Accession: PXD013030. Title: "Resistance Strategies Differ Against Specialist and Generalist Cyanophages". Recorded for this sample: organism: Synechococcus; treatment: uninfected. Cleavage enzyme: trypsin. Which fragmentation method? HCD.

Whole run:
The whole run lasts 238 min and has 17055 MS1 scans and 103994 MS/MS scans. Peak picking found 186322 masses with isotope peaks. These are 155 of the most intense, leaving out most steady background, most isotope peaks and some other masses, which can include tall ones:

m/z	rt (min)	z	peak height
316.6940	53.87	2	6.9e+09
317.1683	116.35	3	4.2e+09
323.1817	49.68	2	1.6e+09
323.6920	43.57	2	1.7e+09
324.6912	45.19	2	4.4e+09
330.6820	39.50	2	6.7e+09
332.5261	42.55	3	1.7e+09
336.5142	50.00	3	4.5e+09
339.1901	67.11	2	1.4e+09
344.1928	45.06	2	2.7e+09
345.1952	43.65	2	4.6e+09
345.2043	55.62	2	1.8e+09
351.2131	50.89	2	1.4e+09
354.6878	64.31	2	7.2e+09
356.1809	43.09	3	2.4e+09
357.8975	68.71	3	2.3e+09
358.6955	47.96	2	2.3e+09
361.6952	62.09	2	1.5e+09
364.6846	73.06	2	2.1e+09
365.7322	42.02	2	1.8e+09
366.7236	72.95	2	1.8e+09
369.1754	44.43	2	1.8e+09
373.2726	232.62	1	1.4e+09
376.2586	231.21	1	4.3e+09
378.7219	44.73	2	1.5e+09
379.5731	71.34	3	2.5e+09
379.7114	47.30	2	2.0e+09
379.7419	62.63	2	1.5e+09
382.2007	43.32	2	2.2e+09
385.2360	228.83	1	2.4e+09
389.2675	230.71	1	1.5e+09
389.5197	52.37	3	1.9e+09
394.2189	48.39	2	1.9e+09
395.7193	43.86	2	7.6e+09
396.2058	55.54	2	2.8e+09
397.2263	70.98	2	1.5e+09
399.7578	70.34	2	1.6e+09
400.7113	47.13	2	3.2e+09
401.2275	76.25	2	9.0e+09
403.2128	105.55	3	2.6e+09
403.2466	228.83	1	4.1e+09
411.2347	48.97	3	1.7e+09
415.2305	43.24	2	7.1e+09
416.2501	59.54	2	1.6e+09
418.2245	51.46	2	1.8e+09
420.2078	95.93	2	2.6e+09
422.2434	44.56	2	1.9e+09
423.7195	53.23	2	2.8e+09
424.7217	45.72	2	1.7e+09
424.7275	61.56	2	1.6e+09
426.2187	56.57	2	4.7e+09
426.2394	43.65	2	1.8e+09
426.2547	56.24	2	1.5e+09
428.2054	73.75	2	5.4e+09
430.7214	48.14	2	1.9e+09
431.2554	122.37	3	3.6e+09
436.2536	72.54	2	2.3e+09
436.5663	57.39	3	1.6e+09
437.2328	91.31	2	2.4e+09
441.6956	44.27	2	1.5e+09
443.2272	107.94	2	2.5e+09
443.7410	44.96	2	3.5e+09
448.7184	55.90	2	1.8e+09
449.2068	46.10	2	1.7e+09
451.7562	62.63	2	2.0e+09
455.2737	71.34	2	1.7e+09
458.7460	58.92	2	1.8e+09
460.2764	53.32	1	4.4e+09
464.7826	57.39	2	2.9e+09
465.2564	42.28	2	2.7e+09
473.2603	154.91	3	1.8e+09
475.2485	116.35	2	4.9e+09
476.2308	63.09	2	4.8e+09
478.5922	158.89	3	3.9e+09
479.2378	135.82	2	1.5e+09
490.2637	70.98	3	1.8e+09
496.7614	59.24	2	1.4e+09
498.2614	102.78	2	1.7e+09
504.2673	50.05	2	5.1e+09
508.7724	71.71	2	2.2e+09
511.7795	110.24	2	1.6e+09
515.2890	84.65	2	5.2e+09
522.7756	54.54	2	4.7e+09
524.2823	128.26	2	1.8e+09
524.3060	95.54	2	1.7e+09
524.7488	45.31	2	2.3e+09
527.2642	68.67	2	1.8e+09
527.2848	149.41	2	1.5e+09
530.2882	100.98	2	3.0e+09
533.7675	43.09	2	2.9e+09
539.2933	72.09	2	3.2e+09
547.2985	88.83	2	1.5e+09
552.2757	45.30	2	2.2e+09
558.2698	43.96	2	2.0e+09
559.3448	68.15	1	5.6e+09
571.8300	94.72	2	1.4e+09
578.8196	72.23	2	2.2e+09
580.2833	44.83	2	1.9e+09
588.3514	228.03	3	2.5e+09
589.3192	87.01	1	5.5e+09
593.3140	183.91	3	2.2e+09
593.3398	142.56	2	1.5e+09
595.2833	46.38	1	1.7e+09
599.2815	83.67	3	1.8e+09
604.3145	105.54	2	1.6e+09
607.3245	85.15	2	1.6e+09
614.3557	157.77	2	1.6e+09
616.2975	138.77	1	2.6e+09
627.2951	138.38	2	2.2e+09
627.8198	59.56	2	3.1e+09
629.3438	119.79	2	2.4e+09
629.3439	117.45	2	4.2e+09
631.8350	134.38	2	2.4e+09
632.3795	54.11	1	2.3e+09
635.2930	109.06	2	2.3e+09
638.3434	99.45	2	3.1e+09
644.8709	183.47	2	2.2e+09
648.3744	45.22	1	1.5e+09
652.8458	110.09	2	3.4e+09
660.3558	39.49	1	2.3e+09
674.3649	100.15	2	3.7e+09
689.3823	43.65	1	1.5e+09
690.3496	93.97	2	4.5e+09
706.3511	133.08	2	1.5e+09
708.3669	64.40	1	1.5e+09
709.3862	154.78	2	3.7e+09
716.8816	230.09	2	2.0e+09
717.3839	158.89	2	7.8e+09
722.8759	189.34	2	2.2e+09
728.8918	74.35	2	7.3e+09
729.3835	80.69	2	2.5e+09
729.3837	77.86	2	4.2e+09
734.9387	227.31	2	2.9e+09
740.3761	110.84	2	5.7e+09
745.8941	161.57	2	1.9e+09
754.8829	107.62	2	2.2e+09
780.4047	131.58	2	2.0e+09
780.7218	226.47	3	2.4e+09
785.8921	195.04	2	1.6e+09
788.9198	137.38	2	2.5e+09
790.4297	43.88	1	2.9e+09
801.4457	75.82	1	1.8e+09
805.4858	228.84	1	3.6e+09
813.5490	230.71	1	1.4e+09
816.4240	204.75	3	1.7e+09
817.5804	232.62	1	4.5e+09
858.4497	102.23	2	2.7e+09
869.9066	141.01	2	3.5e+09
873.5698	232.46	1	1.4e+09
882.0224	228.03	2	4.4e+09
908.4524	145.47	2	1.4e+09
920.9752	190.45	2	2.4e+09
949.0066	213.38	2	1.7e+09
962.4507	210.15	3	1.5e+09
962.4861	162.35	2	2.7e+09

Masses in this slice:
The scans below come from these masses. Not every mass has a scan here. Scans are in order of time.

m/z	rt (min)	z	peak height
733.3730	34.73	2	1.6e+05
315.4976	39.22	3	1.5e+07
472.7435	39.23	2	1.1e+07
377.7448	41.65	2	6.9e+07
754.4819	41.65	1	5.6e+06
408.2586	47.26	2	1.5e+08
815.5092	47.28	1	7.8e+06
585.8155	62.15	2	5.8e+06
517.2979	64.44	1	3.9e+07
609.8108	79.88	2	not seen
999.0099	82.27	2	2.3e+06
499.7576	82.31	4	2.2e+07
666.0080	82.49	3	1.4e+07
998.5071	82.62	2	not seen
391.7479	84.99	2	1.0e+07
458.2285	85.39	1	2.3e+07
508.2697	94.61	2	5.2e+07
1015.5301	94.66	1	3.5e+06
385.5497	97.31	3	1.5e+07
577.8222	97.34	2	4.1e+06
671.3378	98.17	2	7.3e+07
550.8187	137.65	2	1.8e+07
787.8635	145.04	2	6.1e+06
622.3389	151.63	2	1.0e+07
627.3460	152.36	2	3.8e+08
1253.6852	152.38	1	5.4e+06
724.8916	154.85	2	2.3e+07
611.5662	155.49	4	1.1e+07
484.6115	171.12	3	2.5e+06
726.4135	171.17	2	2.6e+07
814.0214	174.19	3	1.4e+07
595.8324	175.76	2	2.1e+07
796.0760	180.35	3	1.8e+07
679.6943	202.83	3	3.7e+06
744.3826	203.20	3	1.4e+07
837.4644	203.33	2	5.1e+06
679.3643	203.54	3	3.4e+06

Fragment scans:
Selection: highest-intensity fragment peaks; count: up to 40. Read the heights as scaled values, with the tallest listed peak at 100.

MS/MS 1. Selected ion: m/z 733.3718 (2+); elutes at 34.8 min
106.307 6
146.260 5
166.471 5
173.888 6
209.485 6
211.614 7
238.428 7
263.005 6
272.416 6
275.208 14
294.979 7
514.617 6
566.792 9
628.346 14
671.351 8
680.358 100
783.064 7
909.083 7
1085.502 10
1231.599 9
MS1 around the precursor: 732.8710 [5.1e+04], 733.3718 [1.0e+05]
Proposed sequence: no confident match

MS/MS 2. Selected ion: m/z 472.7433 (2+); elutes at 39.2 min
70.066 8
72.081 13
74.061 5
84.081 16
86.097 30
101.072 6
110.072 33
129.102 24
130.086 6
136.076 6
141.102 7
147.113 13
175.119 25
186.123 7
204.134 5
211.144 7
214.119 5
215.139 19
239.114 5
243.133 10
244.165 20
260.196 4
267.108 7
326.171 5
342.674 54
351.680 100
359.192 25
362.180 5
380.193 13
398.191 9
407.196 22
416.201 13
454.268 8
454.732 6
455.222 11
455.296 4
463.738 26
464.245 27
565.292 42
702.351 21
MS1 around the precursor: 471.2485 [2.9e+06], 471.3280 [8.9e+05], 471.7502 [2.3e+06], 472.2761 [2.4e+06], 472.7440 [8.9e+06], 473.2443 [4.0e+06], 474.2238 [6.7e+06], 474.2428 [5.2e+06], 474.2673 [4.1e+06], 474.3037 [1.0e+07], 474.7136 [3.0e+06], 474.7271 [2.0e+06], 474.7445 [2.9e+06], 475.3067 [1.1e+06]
Proposed sequence: LEHTTTSR - 0.99
Interpreted peaks: y1 +R (175.119), y4 +TTS (464.245), y5 +T (565.292), y6 +H (702.351), y6++ (351.680), y7++ +E (416.201), b2 +LE (243.133), b3 +H (380.193), y6-H2O++ (342.674), y7-H2O++ (407.196), b3-H2O (362.180), a2 (215.139), p-H2O++ (463.738), int. HT (239.114), int. EH (267.108), Imm-T (74.061), Imm-L/I (86.097), Imm-H (110.072)

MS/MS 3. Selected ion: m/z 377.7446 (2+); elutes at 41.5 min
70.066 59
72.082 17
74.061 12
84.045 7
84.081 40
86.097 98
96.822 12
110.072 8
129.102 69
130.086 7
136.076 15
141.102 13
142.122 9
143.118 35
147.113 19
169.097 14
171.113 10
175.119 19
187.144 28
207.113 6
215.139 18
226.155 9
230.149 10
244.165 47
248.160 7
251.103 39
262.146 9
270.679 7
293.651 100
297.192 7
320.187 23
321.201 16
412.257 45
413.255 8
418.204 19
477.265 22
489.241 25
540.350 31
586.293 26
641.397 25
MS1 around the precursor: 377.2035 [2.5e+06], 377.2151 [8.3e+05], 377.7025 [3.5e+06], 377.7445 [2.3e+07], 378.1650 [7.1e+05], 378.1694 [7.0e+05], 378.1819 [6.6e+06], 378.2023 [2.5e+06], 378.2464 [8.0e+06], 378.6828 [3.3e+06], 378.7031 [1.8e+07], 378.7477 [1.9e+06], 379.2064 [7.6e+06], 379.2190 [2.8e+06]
Proposed sequence: LTKPAPK - 0.98
Interpreted peaks: y1 +K (147.113), y2 +P (244.165), y4 +PA (412.257), y5 +K (540.350), y5++ (270.679), y6 +T (641.397), y6++ (321.201), b2 +LT (215.139), y1-H2O (129.102), y1-NH3 (130.086), y2-H2O (226.155), y3-H2O (297.192), a2 (187.144), int. PA-CO (141.102), int. PA (169.097), int. TK (230.149), Imm-P (70.066), Imm-T (74.061), Imm-K-NH3 (84.081), Imm-L/I (86.097)

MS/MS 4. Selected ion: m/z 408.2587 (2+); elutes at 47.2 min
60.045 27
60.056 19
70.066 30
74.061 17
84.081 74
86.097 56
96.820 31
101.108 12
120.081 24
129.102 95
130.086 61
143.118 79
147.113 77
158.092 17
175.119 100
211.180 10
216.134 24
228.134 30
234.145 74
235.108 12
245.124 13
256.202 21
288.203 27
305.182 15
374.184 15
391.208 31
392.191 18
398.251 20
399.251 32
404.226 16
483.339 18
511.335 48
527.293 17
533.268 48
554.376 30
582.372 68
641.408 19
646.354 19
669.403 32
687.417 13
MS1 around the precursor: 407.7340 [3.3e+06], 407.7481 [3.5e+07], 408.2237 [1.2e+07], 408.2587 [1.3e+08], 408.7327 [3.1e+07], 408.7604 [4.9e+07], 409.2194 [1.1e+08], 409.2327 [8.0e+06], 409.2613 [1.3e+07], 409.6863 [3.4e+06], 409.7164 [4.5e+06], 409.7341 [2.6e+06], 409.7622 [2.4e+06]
Proposed sequence: RLAGLASK - 0.98
Interpreted peaks: y1 +K (147.113), y2 +S (234.145), y3 +A (305.182), b4 (398.251), b5 +L (511.335), b6 +A (582.372), b7 +S (669.403), y1-H2O (129.102), y1-NH3 (130.086), y2-H2O (216.134), a5 (483.339), a6 (554.376), a7 (641.408), p-H2O++ (399.251), Imm-S (60.045), Imm-K-NH3 (84.081), Imm-L/I (86.097), Imm-K (101.108)

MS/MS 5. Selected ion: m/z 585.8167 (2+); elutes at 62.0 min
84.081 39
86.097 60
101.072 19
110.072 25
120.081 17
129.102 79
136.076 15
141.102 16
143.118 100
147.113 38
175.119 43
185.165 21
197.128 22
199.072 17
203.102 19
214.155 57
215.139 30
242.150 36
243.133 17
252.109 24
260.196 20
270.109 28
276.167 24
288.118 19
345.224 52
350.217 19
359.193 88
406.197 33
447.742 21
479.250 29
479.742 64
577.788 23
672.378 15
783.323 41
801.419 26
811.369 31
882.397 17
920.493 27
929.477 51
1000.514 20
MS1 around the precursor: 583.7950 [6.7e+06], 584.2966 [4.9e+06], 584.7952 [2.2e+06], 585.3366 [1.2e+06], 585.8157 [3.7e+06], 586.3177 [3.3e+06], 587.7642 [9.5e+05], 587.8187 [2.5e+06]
Proposed sequence: VIHINM(+15.99)NSVK - 0.90
Interpreted peaks: y1 +K (147.113), y8++ (479.742), b3 +VIH (350.217), y1-H2O (129.102), y8-CH4SO++ (447.742), a2 (185.165), Imm-K-NH3 (84.081), Imm-L/I (86.097), Imm-H (110.072)

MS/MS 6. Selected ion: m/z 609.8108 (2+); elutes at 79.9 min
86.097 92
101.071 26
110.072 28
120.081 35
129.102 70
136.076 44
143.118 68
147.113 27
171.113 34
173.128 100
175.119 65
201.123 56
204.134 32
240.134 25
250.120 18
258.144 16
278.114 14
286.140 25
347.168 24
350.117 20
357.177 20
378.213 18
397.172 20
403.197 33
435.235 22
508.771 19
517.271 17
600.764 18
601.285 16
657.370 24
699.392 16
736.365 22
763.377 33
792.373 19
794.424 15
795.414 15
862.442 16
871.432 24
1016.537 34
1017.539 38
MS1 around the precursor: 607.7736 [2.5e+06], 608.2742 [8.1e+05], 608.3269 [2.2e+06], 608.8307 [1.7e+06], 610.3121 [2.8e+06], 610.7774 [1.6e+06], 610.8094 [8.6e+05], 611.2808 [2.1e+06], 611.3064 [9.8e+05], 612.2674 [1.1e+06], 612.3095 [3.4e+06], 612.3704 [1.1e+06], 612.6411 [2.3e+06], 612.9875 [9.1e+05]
Proposed sequence: VADAVEAM(+15.99)QLR - 0.99
Interpreted peaks: y1 +R (175.119), y6 (763.377), y7 +V (862.442), b2 +VA (171.113), b3 +D (286.140), b4 +A (357.177), a2 (143.118), a3 (258.144), Imm-L/I (86.097), Imm-Q (101.071)

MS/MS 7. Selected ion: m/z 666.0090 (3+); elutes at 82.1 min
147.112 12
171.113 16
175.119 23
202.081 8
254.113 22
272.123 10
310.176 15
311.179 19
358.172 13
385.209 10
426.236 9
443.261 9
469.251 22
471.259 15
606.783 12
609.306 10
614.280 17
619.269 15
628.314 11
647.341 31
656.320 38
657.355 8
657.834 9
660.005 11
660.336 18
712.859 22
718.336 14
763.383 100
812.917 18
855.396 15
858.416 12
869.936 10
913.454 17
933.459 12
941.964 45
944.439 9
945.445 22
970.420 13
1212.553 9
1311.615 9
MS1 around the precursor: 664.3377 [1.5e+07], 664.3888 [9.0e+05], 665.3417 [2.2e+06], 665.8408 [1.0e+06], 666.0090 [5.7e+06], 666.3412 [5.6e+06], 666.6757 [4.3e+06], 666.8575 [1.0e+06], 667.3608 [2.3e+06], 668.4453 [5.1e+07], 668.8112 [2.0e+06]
Proposed sequence: IGSNVTIVNKDHVEEADR - 0.99
Interpreted peaks: y1 +R (175.119), y5 (619.269), y6 +V (718.336), y7 +H (855.396), y8 +D (970.420), y10 +NK (1212.553), y10++ (606.783), y11++ +V (656.320), y12++ +I (712.859), y13++ +T (763.383), y14++ +V (812.917), y15++ +N (869.936), y16++ +S (913.454), y16+++ (609.306), y17++ +G (941.964), y17+++ (628.314), b2 +IG (171.113), b5 +SNV (471.259), y17-NH3++ (933.459), a5 (443.261), p-H2O+++ (660.005), p-NH3+++ (660.336), int. SN (202.081), int. NKD (358.172)

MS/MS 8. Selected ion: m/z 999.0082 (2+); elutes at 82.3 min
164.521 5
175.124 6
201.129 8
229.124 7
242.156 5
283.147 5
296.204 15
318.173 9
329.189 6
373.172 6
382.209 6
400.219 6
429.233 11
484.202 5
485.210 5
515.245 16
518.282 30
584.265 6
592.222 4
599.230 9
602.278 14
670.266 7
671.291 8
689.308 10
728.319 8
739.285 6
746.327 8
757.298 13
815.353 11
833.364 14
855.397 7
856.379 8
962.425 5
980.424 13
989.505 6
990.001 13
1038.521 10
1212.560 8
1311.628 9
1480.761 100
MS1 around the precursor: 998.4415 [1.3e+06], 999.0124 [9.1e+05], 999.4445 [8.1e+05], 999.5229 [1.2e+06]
Proposed sequence: IGSNVTIVNKDHVEEADR at M+1 - 0.55; alternatively IGSN(+0.98)VTIVNKDHVEEADR - 0.05; alternatively another sequence or form - 0.40
Interpreted peaks for the first candidate: y7 (855.397), y10 +NKD (1212.560), y11 +V (1311.628), p-H2O++ (989.505), p-NH3++ (990.001)

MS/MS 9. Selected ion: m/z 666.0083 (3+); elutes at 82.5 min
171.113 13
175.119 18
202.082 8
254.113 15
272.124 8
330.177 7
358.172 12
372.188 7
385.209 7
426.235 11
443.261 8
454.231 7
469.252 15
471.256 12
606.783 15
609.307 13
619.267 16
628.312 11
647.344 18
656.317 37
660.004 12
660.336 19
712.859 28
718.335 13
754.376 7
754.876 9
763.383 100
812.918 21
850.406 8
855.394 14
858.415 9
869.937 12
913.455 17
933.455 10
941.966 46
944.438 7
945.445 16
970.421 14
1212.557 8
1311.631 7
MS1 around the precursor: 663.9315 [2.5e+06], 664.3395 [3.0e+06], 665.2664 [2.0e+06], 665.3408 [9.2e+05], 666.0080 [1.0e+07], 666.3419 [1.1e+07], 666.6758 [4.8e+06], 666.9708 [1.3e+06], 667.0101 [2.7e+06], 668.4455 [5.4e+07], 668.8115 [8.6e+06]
The same precursor as scan 7 and at about the same time. The peaks in common include scan 7's y12++, y13++, y14++, y15++, y16++, y16+++, y17++ and y17+++.
Proposed sequence: IGSNVTIVNKDHVEEADR - 0.99
Interpreted peaks: y1 +R (175.119), y5 (619.267), y6 +V (718.335), y7 +H (855.394), y8 +D (970.421), y10 +NK (1212.557), y10++ (606.783), y11 +V (1311.631), y11++ (656.317), y12++ +I (712.859), y13++ +T (763.383), y14++ +V (812.918), y15++ +N (869.937), y16++ +S (913.455), y16+++ (609.307), y17++ +G (941.966), y17+++ (628.312), b2 +IG (171.113), b4 +SN (372.188), b5 +V (471.256), y13-H2O++ (754.376), y13-NH3++ (754.876), y17-NH3++ (933.455), b5-NH3 (454.231), a5 (443.261), p-H2O+++ (660.004), p-NH3+++ (660.336), int. SN (202.082), int. NKD (358.172)

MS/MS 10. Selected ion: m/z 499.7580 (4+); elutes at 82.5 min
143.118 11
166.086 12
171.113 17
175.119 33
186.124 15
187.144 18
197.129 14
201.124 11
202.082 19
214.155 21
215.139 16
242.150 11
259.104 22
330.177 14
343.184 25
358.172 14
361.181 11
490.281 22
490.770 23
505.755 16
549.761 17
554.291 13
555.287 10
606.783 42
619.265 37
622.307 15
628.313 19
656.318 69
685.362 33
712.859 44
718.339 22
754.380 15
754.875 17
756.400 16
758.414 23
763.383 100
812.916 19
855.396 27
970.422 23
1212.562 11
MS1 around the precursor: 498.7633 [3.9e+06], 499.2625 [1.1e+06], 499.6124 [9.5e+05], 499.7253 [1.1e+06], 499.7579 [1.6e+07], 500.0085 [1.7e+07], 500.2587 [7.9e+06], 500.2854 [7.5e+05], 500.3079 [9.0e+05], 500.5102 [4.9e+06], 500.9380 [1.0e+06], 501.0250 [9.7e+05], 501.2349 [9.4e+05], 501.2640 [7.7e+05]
The same neutral mass as scan 9, at another charge and at about the same time. Recurring here: scan 9's y8, y10, y10++, y11++, y12++, y13++, y14++ and y17+++.
Proposed sequence: IGSNVTIVNKDHVEEADR - 0.99
Interpreted peaks: y1 +R (175.119), y3 +AD (361.181), y5 +EE (619.265), y6 +V (718.339), y7 +H (855.396), y8 +D (970.422), y9++ +K (549.761), y10 +N (1212.562), y10++ (606.783), y11++ +V (656.318), y12++ +I (712.859), y13++ +T (763.383), y14++ +V (812.916), y17+++ +GSN (628.313), b2 +IG (171.113), y13-H2O++ (754.380), y13-NH3++ (754.875), b6-H2O (554.291), a2 (143.118), int. TI-CO (187.144), int. TI-H2O (197.129), int. VT (201.124), int. SN (202.082), int. TI (215.139), int. GSN (259.104), int. NKD (358.172)

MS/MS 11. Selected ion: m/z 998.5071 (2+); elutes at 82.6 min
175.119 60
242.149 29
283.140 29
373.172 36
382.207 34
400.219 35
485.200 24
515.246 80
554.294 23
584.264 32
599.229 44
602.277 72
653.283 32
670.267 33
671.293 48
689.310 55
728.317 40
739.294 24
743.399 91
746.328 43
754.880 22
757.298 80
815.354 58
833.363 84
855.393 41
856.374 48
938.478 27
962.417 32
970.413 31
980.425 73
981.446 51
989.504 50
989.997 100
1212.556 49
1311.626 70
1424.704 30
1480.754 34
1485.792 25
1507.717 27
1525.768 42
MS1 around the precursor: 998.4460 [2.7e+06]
The same neutral mass as scan 10, at another charge and at about the same time. Recurring here: scan 10's y1, y7, y8 and y10.
Proposed sequence: IGSNVTIVNKDHVEEADR - 0.90
Interpreted peaks: y1 +R (175.119), y7 (855.393), y8 +D (970.413), y10 +NK (1212.556), y11 +V (1311.626), y12 +I (1424.704), y13 +T (1525.768), b6-H2O (554.294), p-H2O++ (989.504), p-NH3++ (989.997)

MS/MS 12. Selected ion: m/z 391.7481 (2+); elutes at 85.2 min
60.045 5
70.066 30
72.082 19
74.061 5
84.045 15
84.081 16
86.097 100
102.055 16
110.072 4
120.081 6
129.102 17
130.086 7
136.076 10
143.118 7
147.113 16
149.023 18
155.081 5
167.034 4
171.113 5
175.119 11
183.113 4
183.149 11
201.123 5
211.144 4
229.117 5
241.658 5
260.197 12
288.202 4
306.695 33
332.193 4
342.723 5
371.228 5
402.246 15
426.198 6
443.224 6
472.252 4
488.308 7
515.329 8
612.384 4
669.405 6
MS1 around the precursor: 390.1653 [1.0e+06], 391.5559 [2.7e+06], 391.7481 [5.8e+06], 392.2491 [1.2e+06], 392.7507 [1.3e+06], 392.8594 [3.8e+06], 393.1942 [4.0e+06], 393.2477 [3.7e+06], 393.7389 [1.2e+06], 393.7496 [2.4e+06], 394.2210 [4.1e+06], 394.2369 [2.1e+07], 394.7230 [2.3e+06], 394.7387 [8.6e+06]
Proposed sequence: LGPILNR - 0.98
Interpreted peaks: y1 +R (175.119), y3 +LN (402.246), y4 +I (515.329), y5 +P (612.384), y5++ (306.695), y6 +G (669.405), b2 +LG (171.113), a2 (143.118), int. GP (155.081), int. PI-CO (183.149), int. PI (211.144), Imm-P (70.066), Imm-L/I (86.097)

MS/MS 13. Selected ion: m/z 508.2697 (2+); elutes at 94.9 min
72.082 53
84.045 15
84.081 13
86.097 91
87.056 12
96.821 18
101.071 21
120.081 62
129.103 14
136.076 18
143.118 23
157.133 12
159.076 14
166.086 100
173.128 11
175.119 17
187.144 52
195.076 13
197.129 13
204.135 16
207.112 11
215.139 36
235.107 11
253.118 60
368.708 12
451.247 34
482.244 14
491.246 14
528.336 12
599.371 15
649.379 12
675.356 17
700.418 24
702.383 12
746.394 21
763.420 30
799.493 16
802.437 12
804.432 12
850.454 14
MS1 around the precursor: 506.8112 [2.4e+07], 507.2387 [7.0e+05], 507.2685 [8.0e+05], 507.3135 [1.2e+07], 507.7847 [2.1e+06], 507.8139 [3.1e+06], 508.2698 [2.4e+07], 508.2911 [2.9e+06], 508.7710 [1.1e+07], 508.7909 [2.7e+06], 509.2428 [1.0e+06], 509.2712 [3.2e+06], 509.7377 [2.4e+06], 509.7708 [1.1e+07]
Proposed sequence: NPNRPIASF - 0.99
Interpreted peaks: y1 +F (166.086), y2 +S (253.118), y7 (804.432), y8++ +P (451.247), b4 (482.244), b7 +PIA (763.420), b8 +S (850.454), y2-H2O (235.107), b2-NH3 (195.076), b6-NH3 (675.356), b7-NH3 (746.394), a1 (87.056), int. AS (159.076), int. PNRPIA (649.379), Imm-L/I (86.097), Imm-F (120.081)

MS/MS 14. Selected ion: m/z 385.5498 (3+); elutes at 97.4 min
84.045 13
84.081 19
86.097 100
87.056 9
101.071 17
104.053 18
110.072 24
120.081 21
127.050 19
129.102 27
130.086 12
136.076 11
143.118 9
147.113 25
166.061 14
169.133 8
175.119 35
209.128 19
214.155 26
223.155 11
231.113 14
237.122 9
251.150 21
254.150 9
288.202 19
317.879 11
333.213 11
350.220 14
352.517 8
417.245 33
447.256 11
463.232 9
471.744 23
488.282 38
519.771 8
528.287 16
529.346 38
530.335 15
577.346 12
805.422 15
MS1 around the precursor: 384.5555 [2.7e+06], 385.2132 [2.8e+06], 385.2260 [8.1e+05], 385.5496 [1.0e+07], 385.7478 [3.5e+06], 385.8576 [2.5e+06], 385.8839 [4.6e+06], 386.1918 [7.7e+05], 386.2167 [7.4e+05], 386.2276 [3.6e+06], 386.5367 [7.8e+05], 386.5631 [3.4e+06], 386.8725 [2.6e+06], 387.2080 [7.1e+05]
Relative to scan 5, the neutral mass is about 15.99 Da lighter. The peaks in common include that scan's b3 and y1. Moved by the same mass, divided by the ion's charge: that scan's y8++ to 471.744.
Proposed sequence: VIHINMNSVK - 0.99
Interpreted peaks: y1 +K (147.113), y3 +SV (333.213), y4 +N (447.256), y7 +INM (805.422), y8++ +H (471.744), y9++ +I (528.287), b3 +VIH (350.220), b5 +IN (577.346), y1-H2O (129.102), y1-NH3 (130.086), y8-NH3++ (463.232), y9-NH3++ (519.771), Imm-K-NH3 (84.081), Imm-L/I (86.097), Imm-N (87.056), Imm-M (104.053), Imm-H (110.072)

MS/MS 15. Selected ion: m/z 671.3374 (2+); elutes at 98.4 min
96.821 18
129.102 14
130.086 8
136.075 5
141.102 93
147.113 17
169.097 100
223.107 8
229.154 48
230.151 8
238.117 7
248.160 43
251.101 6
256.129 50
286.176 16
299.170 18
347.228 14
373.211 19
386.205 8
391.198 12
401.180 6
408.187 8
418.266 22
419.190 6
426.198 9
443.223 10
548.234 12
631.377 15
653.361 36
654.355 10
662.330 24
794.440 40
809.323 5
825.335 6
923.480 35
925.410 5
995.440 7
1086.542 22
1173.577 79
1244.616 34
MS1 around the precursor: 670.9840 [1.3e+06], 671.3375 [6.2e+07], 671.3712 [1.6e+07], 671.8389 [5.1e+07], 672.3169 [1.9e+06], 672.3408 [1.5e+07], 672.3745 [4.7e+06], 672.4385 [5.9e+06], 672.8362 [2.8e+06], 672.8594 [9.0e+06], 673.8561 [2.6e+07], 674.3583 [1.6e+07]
Proposed sequence: PASYEYNVAVTK - 0.99
Interpreted peaks: y1 +K (147.113), y2 +T (248.160), y3 +V (347.228), y4 +A (418.266), y6 +NV (631.377), y7 +Y (794.440), y8 +E (923.480), y9 +Y (1086.542), y10 +S (1173.577), y11 +A (1244.616), b2 +PA (169.097), b3 +S (256.129), b4 +Y (419.190), b5 +E (548.234), b7 +YN (825.335), b9 +VA (995.440), y1-H2O (129.102), y1-NH3 (130.086), y2-H2O (230.151), b3-H2O (238.117), b4-H2O (401.180), a2 (141.102), a4 (391.198), p-H2O++ (662.330), int. SY-CO (223.107), int. SY (251.101), Imm-Y (136.075)

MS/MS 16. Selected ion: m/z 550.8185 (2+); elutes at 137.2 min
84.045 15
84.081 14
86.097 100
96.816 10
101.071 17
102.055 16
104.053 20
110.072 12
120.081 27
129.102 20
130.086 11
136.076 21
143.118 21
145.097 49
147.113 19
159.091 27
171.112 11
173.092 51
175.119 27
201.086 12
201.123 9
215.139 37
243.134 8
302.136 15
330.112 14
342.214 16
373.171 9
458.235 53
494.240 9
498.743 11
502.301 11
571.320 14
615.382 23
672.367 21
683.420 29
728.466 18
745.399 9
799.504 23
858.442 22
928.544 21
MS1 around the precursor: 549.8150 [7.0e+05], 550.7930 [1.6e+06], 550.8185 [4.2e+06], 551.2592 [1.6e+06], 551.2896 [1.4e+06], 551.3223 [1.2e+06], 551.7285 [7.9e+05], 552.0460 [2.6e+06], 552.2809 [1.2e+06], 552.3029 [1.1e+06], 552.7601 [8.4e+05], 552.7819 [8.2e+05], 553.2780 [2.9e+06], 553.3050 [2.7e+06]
Proposed sequence: TAEALLQNLK - 0.99
Interpreted peaks: y1 +K (147.113), y4 +QNL (502.301), y5 +L (615.382), y6 +L (728.466), y7 +A (799.504), y8 +E (928.544), b2 +TA (173.092), b3 +E (302.136), b4 +A (373.171), y1-H2O (129.102), y1-NH3 (130.086), a2 (145.097), int. AE (201.086), Imm-E-H2O (84.045), Imm-K-NH3 (84.081), Imm-L/I (86.097), Imm-Q (101.071), Imm-E (102.055)

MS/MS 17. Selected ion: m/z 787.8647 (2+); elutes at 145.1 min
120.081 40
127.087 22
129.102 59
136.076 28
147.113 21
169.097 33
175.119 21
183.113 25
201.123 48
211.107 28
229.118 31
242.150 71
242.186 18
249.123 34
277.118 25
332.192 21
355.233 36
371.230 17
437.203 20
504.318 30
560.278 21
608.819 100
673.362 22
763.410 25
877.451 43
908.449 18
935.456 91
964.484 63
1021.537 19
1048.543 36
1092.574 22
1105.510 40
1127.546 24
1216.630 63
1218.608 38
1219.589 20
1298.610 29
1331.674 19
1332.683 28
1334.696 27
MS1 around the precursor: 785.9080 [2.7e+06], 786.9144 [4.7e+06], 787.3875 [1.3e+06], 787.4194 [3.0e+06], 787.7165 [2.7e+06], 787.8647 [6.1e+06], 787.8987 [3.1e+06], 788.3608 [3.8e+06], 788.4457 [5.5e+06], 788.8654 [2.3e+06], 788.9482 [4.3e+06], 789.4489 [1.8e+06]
Proposed sequence: FEGNYSGFLEQQR - 0.99
Interpreted peaks: y1 +R (175.119), y4 +EQQ (560.278), y5 +L (673.362), y7 +GF (877.451), y8 +S (964.484), y9 +Y (1127.546), y11 +GN (1298.610), b2 +FE (277.118), a2 (249.123), Imm-F (120.081), Imm-Y (136.076)
Another precursor seems to contribute: LKELALM(+15.99)EQPFIK (2+), giving y1 (147.113), b2 (242.186), b3 (371.230), y4 (504.318), y7 (908.449), y8 (1021.537), y9 (1092.574), y11 (1334.696)

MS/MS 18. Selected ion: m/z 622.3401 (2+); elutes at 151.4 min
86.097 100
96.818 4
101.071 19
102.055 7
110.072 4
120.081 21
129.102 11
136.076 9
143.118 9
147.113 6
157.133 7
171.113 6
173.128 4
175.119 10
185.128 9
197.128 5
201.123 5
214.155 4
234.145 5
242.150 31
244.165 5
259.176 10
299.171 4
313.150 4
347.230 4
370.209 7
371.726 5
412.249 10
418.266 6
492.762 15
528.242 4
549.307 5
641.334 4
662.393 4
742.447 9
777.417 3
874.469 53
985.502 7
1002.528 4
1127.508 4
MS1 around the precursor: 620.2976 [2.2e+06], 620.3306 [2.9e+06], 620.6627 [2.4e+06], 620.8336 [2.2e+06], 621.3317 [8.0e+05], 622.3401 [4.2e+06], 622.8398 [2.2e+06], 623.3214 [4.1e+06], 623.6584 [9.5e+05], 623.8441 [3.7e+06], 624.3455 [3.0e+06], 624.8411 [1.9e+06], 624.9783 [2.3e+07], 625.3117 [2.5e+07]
Proposed sequence: AGIQPDLMALSK - 0.99
Interpreted peaks: y1 +K (147.113), y2 +S (234.145), y3 +L (347.230), y4 +A (418.266), y5 +M (549.307), y6 +L (662.393), y7 +D (777.417), y8 +P (874.469), y9 +Q (1002.528), b3 +AGI (242.150), b4 +Q (370.209), y1-H2O (129.102), y9-NH3 (985.502), y9-H2O++ (492.762), a2 (101.071), a3 (214.155), int. GI-CO (143.118), int. AL-CO (157.133), int. GI (171.113), int. LS-CO (173.128), int. AL (185.128), int. LS (201.123), int. GIQ (299.171), int. PDLMAL (641.334), Imm-L/I (86.097)

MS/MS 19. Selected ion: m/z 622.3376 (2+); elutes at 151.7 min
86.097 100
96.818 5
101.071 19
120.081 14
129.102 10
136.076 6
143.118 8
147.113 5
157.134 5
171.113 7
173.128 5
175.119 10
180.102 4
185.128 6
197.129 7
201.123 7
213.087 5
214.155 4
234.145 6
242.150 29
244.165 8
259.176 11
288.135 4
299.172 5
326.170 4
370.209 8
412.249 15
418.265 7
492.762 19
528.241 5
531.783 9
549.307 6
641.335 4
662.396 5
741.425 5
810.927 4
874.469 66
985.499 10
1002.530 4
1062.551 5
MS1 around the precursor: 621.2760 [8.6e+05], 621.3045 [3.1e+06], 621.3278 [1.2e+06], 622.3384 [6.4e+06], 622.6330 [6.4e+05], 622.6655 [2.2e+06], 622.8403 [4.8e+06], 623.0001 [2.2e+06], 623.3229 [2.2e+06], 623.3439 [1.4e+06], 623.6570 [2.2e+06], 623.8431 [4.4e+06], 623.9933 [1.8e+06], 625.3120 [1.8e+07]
Same precursor as scan 18 and at about the same time. Shared peaks include that scan's b4, y1, y2, y4, y5, y6, y8 and y9.
Proposed sequence: AGIQPDLMALSK - 0.99
Interpreted peaks: y1 +K (147.113), y2 +S (234.145), y4 +AL (418.265), y5 +M (549.307), y6 +L (662.396), y8 +PD (874.469), y9 +Q (1002.530), b3 +AGI (242.150), b4 +Q (370.209), y1-H2O (129.102), y9-NH3 (985.499), y9-H2O++ (492.762), a2 (101.071), a3 (214.155), int. GI-CO (143.118), int. AL-CO (157.134), int. GI (171.113), int. LS-CO (173.128), int. AL (185.128), int. LS (201.123), int. PD (213.087), int. GIQ (299.172), int. PDL (326.170), int. PDLMAL (641.335), Imm-L/I (86.097)

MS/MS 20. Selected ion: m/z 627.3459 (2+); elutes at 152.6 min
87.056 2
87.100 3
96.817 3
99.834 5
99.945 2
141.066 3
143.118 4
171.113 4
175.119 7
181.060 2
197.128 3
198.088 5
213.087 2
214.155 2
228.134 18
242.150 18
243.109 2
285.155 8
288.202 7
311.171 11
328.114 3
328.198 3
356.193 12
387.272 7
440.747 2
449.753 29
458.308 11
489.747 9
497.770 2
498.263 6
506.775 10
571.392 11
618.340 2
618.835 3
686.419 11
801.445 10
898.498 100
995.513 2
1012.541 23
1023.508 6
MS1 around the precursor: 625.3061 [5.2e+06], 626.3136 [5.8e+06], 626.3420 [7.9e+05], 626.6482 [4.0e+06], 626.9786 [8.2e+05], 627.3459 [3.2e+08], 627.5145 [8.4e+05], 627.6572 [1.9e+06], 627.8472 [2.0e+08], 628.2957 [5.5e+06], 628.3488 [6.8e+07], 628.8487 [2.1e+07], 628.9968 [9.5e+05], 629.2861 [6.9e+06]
Proposed sequence: AGINPDDLAVIR - 0.99
Interpreted peaks: y1 +R (175.119), y2 +I (288.202), y3 +V (387.272), y4 +A (458.308), y5 +L (571.392), y6 +D (686.419), y7 +D (801.445), y8 +P (898.498), y8++ (449.753), y9 +N (1012.541), y9++ (506.775), b3 +AGI (242.150), b4 +N (356.193), y8-H2O++ (440.747), y9-NH3 (995.513), y9-H2O++ (497.770), y9-NH3++ (498.263), a3 (214.155), a4 (328.198), p-H2O++ (618.340), p-NH3++ (618.835), int. GI-CO (143.118), int. GI (171.113), int. PD (213.087), int. IN (228.134), int. GIN (285.155), int. PDD (328.114), Imm-N (87.056)

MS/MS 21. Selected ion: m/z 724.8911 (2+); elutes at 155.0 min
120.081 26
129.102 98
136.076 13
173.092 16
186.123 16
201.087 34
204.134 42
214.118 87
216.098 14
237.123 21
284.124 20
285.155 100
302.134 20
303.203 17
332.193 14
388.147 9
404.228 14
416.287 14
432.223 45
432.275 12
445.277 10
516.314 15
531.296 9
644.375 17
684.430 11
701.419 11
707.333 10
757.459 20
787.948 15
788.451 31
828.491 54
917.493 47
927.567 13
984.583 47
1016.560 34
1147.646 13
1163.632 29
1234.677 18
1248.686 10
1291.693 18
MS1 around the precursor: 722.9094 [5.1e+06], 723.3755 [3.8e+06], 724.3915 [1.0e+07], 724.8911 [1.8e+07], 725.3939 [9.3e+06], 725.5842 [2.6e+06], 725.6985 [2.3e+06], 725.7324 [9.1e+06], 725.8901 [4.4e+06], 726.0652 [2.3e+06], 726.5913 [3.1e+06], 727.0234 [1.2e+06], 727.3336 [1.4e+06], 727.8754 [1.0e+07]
Proposed sequence: AETYGVALQALQGK - 0.99
Interpreted peaks: y2 +GK (204.134), y3 +Q (332.193), y4 +L (445.277), y5 +A (516.314), y6 +Q (644.375), y7 +L (757.459), y8 +A (828.491), y9 +V (927.567), y10 +G (984.583), y11 +Y (1147.646), y12 +T (1248.686), b2 +AE (201.087), b3 +T (302.134), y1-H2O (129.102), y2-H2O (186.123), b3-H2O (284.124), a2 (173.092), Imm-Y (136.076)

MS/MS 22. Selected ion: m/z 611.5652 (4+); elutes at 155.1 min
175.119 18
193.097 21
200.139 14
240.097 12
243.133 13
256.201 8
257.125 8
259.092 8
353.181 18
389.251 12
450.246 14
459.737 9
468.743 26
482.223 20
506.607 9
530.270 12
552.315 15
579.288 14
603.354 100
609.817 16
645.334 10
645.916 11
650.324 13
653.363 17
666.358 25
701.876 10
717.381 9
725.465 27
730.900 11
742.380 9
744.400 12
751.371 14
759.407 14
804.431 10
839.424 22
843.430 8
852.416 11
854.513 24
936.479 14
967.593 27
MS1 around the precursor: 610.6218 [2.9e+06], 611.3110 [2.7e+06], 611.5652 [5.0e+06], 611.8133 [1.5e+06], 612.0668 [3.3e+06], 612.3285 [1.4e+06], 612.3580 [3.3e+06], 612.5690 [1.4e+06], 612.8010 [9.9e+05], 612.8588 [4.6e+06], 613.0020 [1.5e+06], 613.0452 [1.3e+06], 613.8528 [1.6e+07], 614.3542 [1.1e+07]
Proposed sequence: (+57.02)-LPGLVAHQEVMFGAPGETYTLR - 0.30; alternatively another sequence or form - 0.70
Interpreted peaks: y1 +R (175.119), y3 +TL (389.251), y4 +Y (552.315), y5 +T (653.363), y7 +GE (839.424), y8 +P (936.479), y8++ (468.743), y8-H2O++ (459.737)

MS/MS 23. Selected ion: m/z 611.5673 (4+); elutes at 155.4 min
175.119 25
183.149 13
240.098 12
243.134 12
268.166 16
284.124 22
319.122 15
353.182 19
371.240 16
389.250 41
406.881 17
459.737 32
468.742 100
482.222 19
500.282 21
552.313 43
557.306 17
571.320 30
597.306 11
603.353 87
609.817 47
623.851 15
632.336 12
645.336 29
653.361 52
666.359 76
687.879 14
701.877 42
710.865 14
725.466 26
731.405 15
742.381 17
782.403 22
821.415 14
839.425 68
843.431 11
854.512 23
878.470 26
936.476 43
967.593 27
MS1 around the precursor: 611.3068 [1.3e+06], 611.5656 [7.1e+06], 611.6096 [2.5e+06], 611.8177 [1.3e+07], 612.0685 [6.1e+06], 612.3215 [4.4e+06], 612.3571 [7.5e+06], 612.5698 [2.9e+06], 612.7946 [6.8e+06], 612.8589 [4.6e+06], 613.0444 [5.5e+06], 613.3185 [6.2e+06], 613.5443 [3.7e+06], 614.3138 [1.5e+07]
Proposed sequence: unassigned

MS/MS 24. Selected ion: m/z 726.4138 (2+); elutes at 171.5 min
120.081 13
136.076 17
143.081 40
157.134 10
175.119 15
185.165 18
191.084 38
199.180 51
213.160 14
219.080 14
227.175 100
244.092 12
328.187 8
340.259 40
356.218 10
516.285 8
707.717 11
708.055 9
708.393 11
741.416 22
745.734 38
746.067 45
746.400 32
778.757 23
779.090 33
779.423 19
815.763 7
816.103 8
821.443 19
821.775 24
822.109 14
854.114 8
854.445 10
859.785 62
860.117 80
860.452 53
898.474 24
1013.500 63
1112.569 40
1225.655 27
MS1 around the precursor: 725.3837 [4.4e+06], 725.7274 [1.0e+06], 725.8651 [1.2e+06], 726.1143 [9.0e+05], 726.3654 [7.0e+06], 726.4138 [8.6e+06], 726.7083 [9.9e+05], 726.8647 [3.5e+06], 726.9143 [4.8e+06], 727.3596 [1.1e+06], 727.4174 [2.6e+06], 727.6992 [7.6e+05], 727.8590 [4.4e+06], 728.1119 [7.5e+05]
Proposed sequence: ILLVDGDPLGAVNR - 0.90
Interpreted peaks: y1 +R (175.119), y5 (516.285), y9 (898.474), y10 +D (1013.500), y11 +V (1112.569), y12 +L (1225.655), b2 +IL (227.175), b3 +L (340.259), b7-H2O (708.393), a2 (199.180), int. LVD (328.187)

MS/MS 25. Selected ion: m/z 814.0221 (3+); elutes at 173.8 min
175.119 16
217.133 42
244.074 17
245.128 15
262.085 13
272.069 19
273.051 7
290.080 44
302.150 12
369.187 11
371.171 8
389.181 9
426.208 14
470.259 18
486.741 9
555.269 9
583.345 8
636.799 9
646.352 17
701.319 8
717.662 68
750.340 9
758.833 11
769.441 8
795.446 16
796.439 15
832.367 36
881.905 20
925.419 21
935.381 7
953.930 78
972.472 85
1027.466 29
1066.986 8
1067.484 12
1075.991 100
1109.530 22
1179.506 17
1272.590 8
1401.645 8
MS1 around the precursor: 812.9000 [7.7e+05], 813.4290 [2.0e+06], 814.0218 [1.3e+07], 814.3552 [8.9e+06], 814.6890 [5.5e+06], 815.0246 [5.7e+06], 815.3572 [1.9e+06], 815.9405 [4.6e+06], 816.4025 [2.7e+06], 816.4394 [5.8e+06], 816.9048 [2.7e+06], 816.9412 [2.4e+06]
Proposed sequence: EC(+57.02)PFGSVFDEYHPNDSAALER - 0.99
Interpreted peaks: y1 +R (175.119), y6 (646.352), y9 +PND (972.472), y9++ (486.741), y10 +H (1109.530), y10++ (555.269), y11 +Y (1272.590), y11++ (636.799), y12 +E (1401.645), y12++ (701.319), y13++ +D (758.833), y14++ +F (832.367), y15++ +V (881.905), y16++ +S (925.419), y17++ +G (953.930), y18++ +F (1027.466), y19++ +P (1075.991), y19+++ (717.662), b2 +EC(+57.02) (290.080), y19-H2O++ (1066.986), y19-NH3++ (1067.484), b2-H2O (272.069), a2 (262.085), int. PF-CO (217.133), int. PF (245.128), int. PFG (302.150), int. PFGS (389.181)

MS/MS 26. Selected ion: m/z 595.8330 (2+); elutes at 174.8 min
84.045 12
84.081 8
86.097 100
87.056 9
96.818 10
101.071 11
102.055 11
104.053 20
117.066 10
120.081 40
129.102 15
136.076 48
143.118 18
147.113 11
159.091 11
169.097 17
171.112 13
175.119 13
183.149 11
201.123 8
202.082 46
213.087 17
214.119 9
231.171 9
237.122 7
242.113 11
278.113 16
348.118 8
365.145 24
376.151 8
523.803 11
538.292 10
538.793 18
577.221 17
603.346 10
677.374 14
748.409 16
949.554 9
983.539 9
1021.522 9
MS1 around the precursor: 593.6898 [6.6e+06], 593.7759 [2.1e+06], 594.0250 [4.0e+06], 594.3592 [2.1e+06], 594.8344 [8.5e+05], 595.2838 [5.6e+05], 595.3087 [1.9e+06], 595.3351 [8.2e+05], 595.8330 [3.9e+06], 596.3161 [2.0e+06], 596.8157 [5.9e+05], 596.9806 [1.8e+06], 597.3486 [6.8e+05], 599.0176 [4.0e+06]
Proposed sequence: LPDFLGIGTQK at M+2 - 0.35; alternatively another sequence or form - 0.65
Interpreted peaks: y1 +K (147.113), y6 (603.346), y10++ (538.292), y1-H2O (129.102), a2 (183.149), Imm-Q-NH3 (84.045), Imm-K-NH3 (84.081), Imm-L/I (86.097), Imm-Q (101.071), Imm-F (120.081), y10++ isotope (538.793)

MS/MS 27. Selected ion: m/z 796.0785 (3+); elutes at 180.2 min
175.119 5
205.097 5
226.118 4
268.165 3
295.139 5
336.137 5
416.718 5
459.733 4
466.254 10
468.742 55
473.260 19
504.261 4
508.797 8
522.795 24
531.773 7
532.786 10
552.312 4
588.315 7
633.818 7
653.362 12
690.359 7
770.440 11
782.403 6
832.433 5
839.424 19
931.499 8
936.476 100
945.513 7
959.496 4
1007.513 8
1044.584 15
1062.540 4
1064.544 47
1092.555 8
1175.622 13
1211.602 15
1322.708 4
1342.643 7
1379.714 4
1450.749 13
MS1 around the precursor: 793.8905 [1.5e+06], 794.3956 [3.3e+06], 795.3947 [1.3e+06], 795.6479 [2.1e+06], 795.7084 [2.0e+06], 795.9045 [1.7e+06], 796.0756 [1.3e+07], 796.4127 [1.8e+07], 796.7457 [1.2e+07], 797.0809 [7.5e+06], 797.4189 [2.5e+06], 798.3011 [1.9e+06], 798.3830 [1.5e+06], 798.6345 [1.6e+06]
Proposed sequence: LPGLVAHQEVMFGAPGETYTLR - 0.99
Interpreted peaks: y1 +R (175.119), y4 +YTL (552.312), y5 +T (653.362), y6 +E (782.403), y7 +G (839.424), y8 +P (936.476), y8++ (468.742), y9 +A (1007.513), y9++ (504.261), y10 +G (1064.544), y11 +F (1211.602), y12 +M (1342.643), b3 +LPG (268.165), b9 (945.513), b9++ (473.260), b10 +V (1044.584), b10++ (522.795), b11 +M (1175.622), b11++ (588.315), b13 +FG (1379.714), b13++ (690.359), b14 +A (1450.749), y8-H2O++ (459.733), int. FG (205.097), int. GAP (226.118), int. MFG (336.137)

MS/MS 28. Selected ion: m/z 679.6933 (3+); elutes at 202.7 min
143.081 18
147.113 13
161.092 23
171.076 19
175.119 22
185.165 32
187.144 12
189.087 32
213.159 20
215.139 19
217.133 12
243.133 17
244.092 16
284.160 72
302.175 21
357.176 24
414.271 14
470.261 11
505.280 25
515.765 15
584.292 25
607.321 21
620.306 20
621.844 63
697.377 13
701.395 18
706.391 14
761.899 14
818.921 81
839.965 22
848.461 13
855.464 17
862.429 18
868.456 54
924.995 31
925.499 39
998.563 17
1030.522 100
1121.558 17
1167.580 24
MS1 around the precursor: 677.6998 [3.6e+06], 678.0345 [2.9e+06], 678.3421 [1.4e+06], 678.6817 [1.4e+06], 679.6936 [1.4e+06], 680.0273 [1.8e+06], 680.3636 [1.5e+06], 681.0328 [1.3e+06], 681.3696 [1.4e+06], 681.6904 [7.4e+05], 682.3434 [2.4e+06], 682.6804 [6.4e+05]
Proposed sequence: STLVNELLHPALEN(+0.98)GLGMK - 0.98
Interpreted peaks: y1 +K (147.113), y5 (505.280), y6 +N(+0.98) (620.306), y8 +LE (862.429), y10 +PA (1030.522), y10++ (515.765), y11 +H (1167.580), y11++ (584.292), y13++ +LL (697.377), y14++ +E (761.899), y15++ +N (818.921), y16++ +V (868.456), y17++ +L (924.995), b2 +ST (189.087), b2-H2O (171.076), b3-H2O (284.160), a2 (161.092), int. LV-CO (185.165), int. TL-CO (187.144), int. LV (213.159), int. TL (215.139), int. EL (243.133), int. NE (244.092), int. NEL (357.176), int. NELL (470.261), y17++ isotope (925.499)

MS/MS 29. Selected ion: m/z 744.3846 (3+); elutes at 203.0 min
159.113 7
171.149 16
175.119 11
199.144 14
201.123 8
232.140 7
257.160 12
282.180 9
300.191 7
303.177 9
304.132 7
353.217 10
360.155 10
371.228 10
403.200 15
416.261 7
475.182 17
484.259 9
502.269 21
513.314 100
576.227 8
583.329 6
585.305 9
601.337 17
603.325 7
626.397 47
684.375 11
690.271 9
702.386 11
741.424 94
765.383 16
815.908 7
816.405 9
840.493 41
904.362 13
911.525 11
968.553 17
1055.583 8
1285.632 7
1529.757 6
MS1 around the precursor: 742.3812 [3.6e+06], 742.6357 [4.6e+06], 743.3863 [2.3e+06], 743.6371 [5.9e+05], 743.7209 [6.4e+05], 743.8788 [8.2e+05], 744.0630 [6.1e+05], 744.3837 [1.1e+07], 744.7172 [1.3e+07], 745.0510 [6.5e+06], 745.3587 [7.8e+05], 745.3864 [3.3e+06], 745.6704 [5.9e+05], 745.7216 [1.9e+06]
Proposed sequence: VVTAMVTPFDDSGAVDLPLAGR - 0.99
Interpreted peaks: y1 +R (175.119), y2 +G (232.140), y3 +A (303.177), y4 +L (416.261), y5 +P (513.314), y5++ (257.160), y6 +L (626.397), y7 +D (741.424), y8 +V (840.493), y9 +A (911.525), y10 +G (968.553), y11 +S (1055.583), y13 +DD (1285.632), y15 +PF (1529.757), y15++ (765.383), y16++ +T (815.908), b2 +VV (199.144), b3 +T (300.191), b4 +A (371.228), b5 +M (502.269), b6 +V (601.337), b7 +T (702.386), b3-H2O (282.180), b4-H2O (353.217), b5-H2O (484.259), b6-H2O (583.329), b7-H2O (684.375), a2 (171.149), int. VT (201.123), int. TAM (304.132), int. PFD (360.155), int. VTAM (403.200), int. PFDD (475.182), y16++ isotope (816.405)

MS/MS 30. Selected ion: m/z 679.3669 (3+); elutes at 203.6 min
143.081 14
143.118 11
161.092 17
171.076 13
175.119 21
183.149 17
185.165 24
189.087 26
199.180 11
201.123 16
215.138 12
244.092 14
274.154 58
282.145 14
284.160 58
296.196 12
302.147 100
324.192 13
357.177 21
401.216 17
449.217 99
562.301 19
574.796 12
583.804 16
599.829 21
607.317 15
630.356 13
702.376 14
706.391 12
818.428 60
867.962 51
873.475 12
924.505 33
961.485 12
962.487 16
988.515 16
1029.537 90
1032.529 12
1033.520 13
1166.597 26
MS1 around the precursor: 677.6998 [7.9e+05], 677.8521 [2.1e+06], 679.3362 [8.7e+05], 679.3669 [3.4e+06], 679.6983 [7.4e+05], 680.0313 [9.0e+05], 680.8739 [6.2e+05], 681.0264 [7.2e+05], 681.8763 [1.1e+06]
Compared with scan 28, this peptide measures about 0.98 Da lighter. Shared peaks include that scan's b2. Moved by the same mass, divided by the ion's charge: scan 28's y10 to 1029.537, y11 to 1166.597, y11++ to 583.804, y15++ to 818.428, y16++ to 867.962.
Proposed sequence: STLVNELLHPALENGLGMK - 0.90
Interpreted peaks: y10 (1029.537), y11 +H (1166.597), y11++ (583.804), y15++ (818.428), y16++ +V (867.962), y17++ +L (924.505), b2 +ST (189.087), y11-H2O++ (574.796), b2-H2O (171.076), b3-H2O (284.160), a2 (161.092), int. NEL (357.177)

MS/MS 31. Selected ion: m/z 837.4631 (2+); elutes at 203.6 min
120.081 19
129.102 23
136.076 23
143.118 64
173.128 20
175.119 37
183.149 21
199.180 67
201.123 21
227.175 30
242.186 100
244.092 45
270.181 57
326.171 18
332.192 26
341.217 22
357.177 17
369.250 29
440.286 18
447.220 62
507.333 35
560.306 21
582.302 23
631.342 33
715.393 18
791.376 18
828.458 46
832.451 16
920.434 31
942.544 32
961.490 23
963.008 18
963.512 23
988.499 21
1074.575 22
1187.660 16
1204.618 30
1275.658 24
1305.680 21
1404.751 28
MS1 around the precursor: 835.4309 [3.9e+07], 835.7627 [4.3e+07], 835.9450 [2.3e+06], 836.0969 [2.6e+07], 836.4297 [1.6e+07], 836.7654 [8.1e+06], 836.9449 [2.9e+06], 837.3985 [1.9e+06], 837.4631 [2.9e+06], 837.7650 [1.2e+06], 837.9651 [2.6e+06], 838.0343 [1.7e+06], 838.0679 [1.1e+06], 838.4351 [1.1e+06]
Proposed sequence: (+57.02)-LVVAYEPIWAIGTGK - 0.35; alternatively another sequence or form - 0.65
Interpreted peaks: y12 (1305.680), y13 +V (1404.751), b2 +(+57.02)-LV (270.181), b3 +V (369.250), b4 +A (440.286), y1-H2O (129.102), a1 (143.118), a2 (242.186), p-H2O++ (828.458), Imm-Y (136.076)

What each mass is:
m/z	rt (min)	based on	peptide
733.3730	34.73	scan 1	unassigned
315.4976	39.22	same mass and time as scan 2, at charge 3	LEHTTTSR
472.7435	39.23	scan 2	LEHTTTSR
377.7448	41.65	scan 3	LTKPAPK
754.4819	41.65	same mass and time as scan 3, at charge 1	LTKPAPK
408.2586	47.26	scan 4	RLAGLASK
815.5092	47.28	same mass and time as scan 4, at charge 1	RLAGLASK
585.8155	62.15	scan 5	VIHINM(+15.99)NSVK
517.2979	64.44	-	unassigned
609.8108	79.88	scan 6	VADAVEAM(+15.99)QLR
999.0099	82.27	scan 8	IGSNVTIVNKDHVEEADR at M+1 (uncertain)
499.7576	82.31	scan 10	IGSNVTIVNKDHVEEADR
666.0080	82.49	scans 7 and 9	IGSNVTIVNKDHVEEADR
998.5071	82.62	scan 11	IGSNVTIVNKDHVEEADR
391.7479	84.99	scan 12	LGPILNR
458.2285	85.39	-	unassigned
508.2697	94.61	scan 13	NPNRPIASF
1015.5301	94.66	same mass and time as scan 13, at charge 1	NPNRPIASF
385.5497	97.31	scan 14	VIHINMNSVK
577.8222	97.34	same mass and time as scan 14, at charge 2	VIHINMNSVK
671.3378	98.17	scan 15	PASYEYNVAVTK
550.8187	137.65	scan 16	TAEALLQNLK
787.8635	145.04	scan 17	FEGNYSGFLEQQR
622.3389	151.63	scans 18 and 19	AGIQPDLMALSK
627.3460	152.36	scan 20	AGINPDDLAVIR
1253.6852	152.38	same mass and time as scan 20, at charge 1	AGINPDDLAVIR
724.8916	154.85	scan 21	AETYGVALQALQGK
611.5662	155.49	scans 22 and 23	(+57.02)-LPGLVAHQEVMFGAPGETYTLR (only a guess)
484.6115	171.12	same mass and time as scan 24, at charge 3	ILLVDGDPLGAVNR
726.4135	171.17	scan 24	ILLVDGDPLGAVNR
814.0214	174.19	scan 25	EC(+57.02)PFGSVFDEYHPNDSAALER
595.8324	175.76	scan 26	LPDFLGIGTQK at M+2 (only a guess)
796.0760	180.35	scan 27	LPGLVAHQEVMFGAPGETYTLR
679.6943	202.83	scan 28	STLVNELLHPALEN(+0.98)GLGMK
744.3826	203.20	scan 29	VVTAMVTPFDDSGAVDLPLAGR
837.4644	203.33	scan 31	(+57.02)-LVVAYEPIWAIGTGK (only a guess)
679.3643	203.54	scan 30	STLVNELLHPALENGLGMK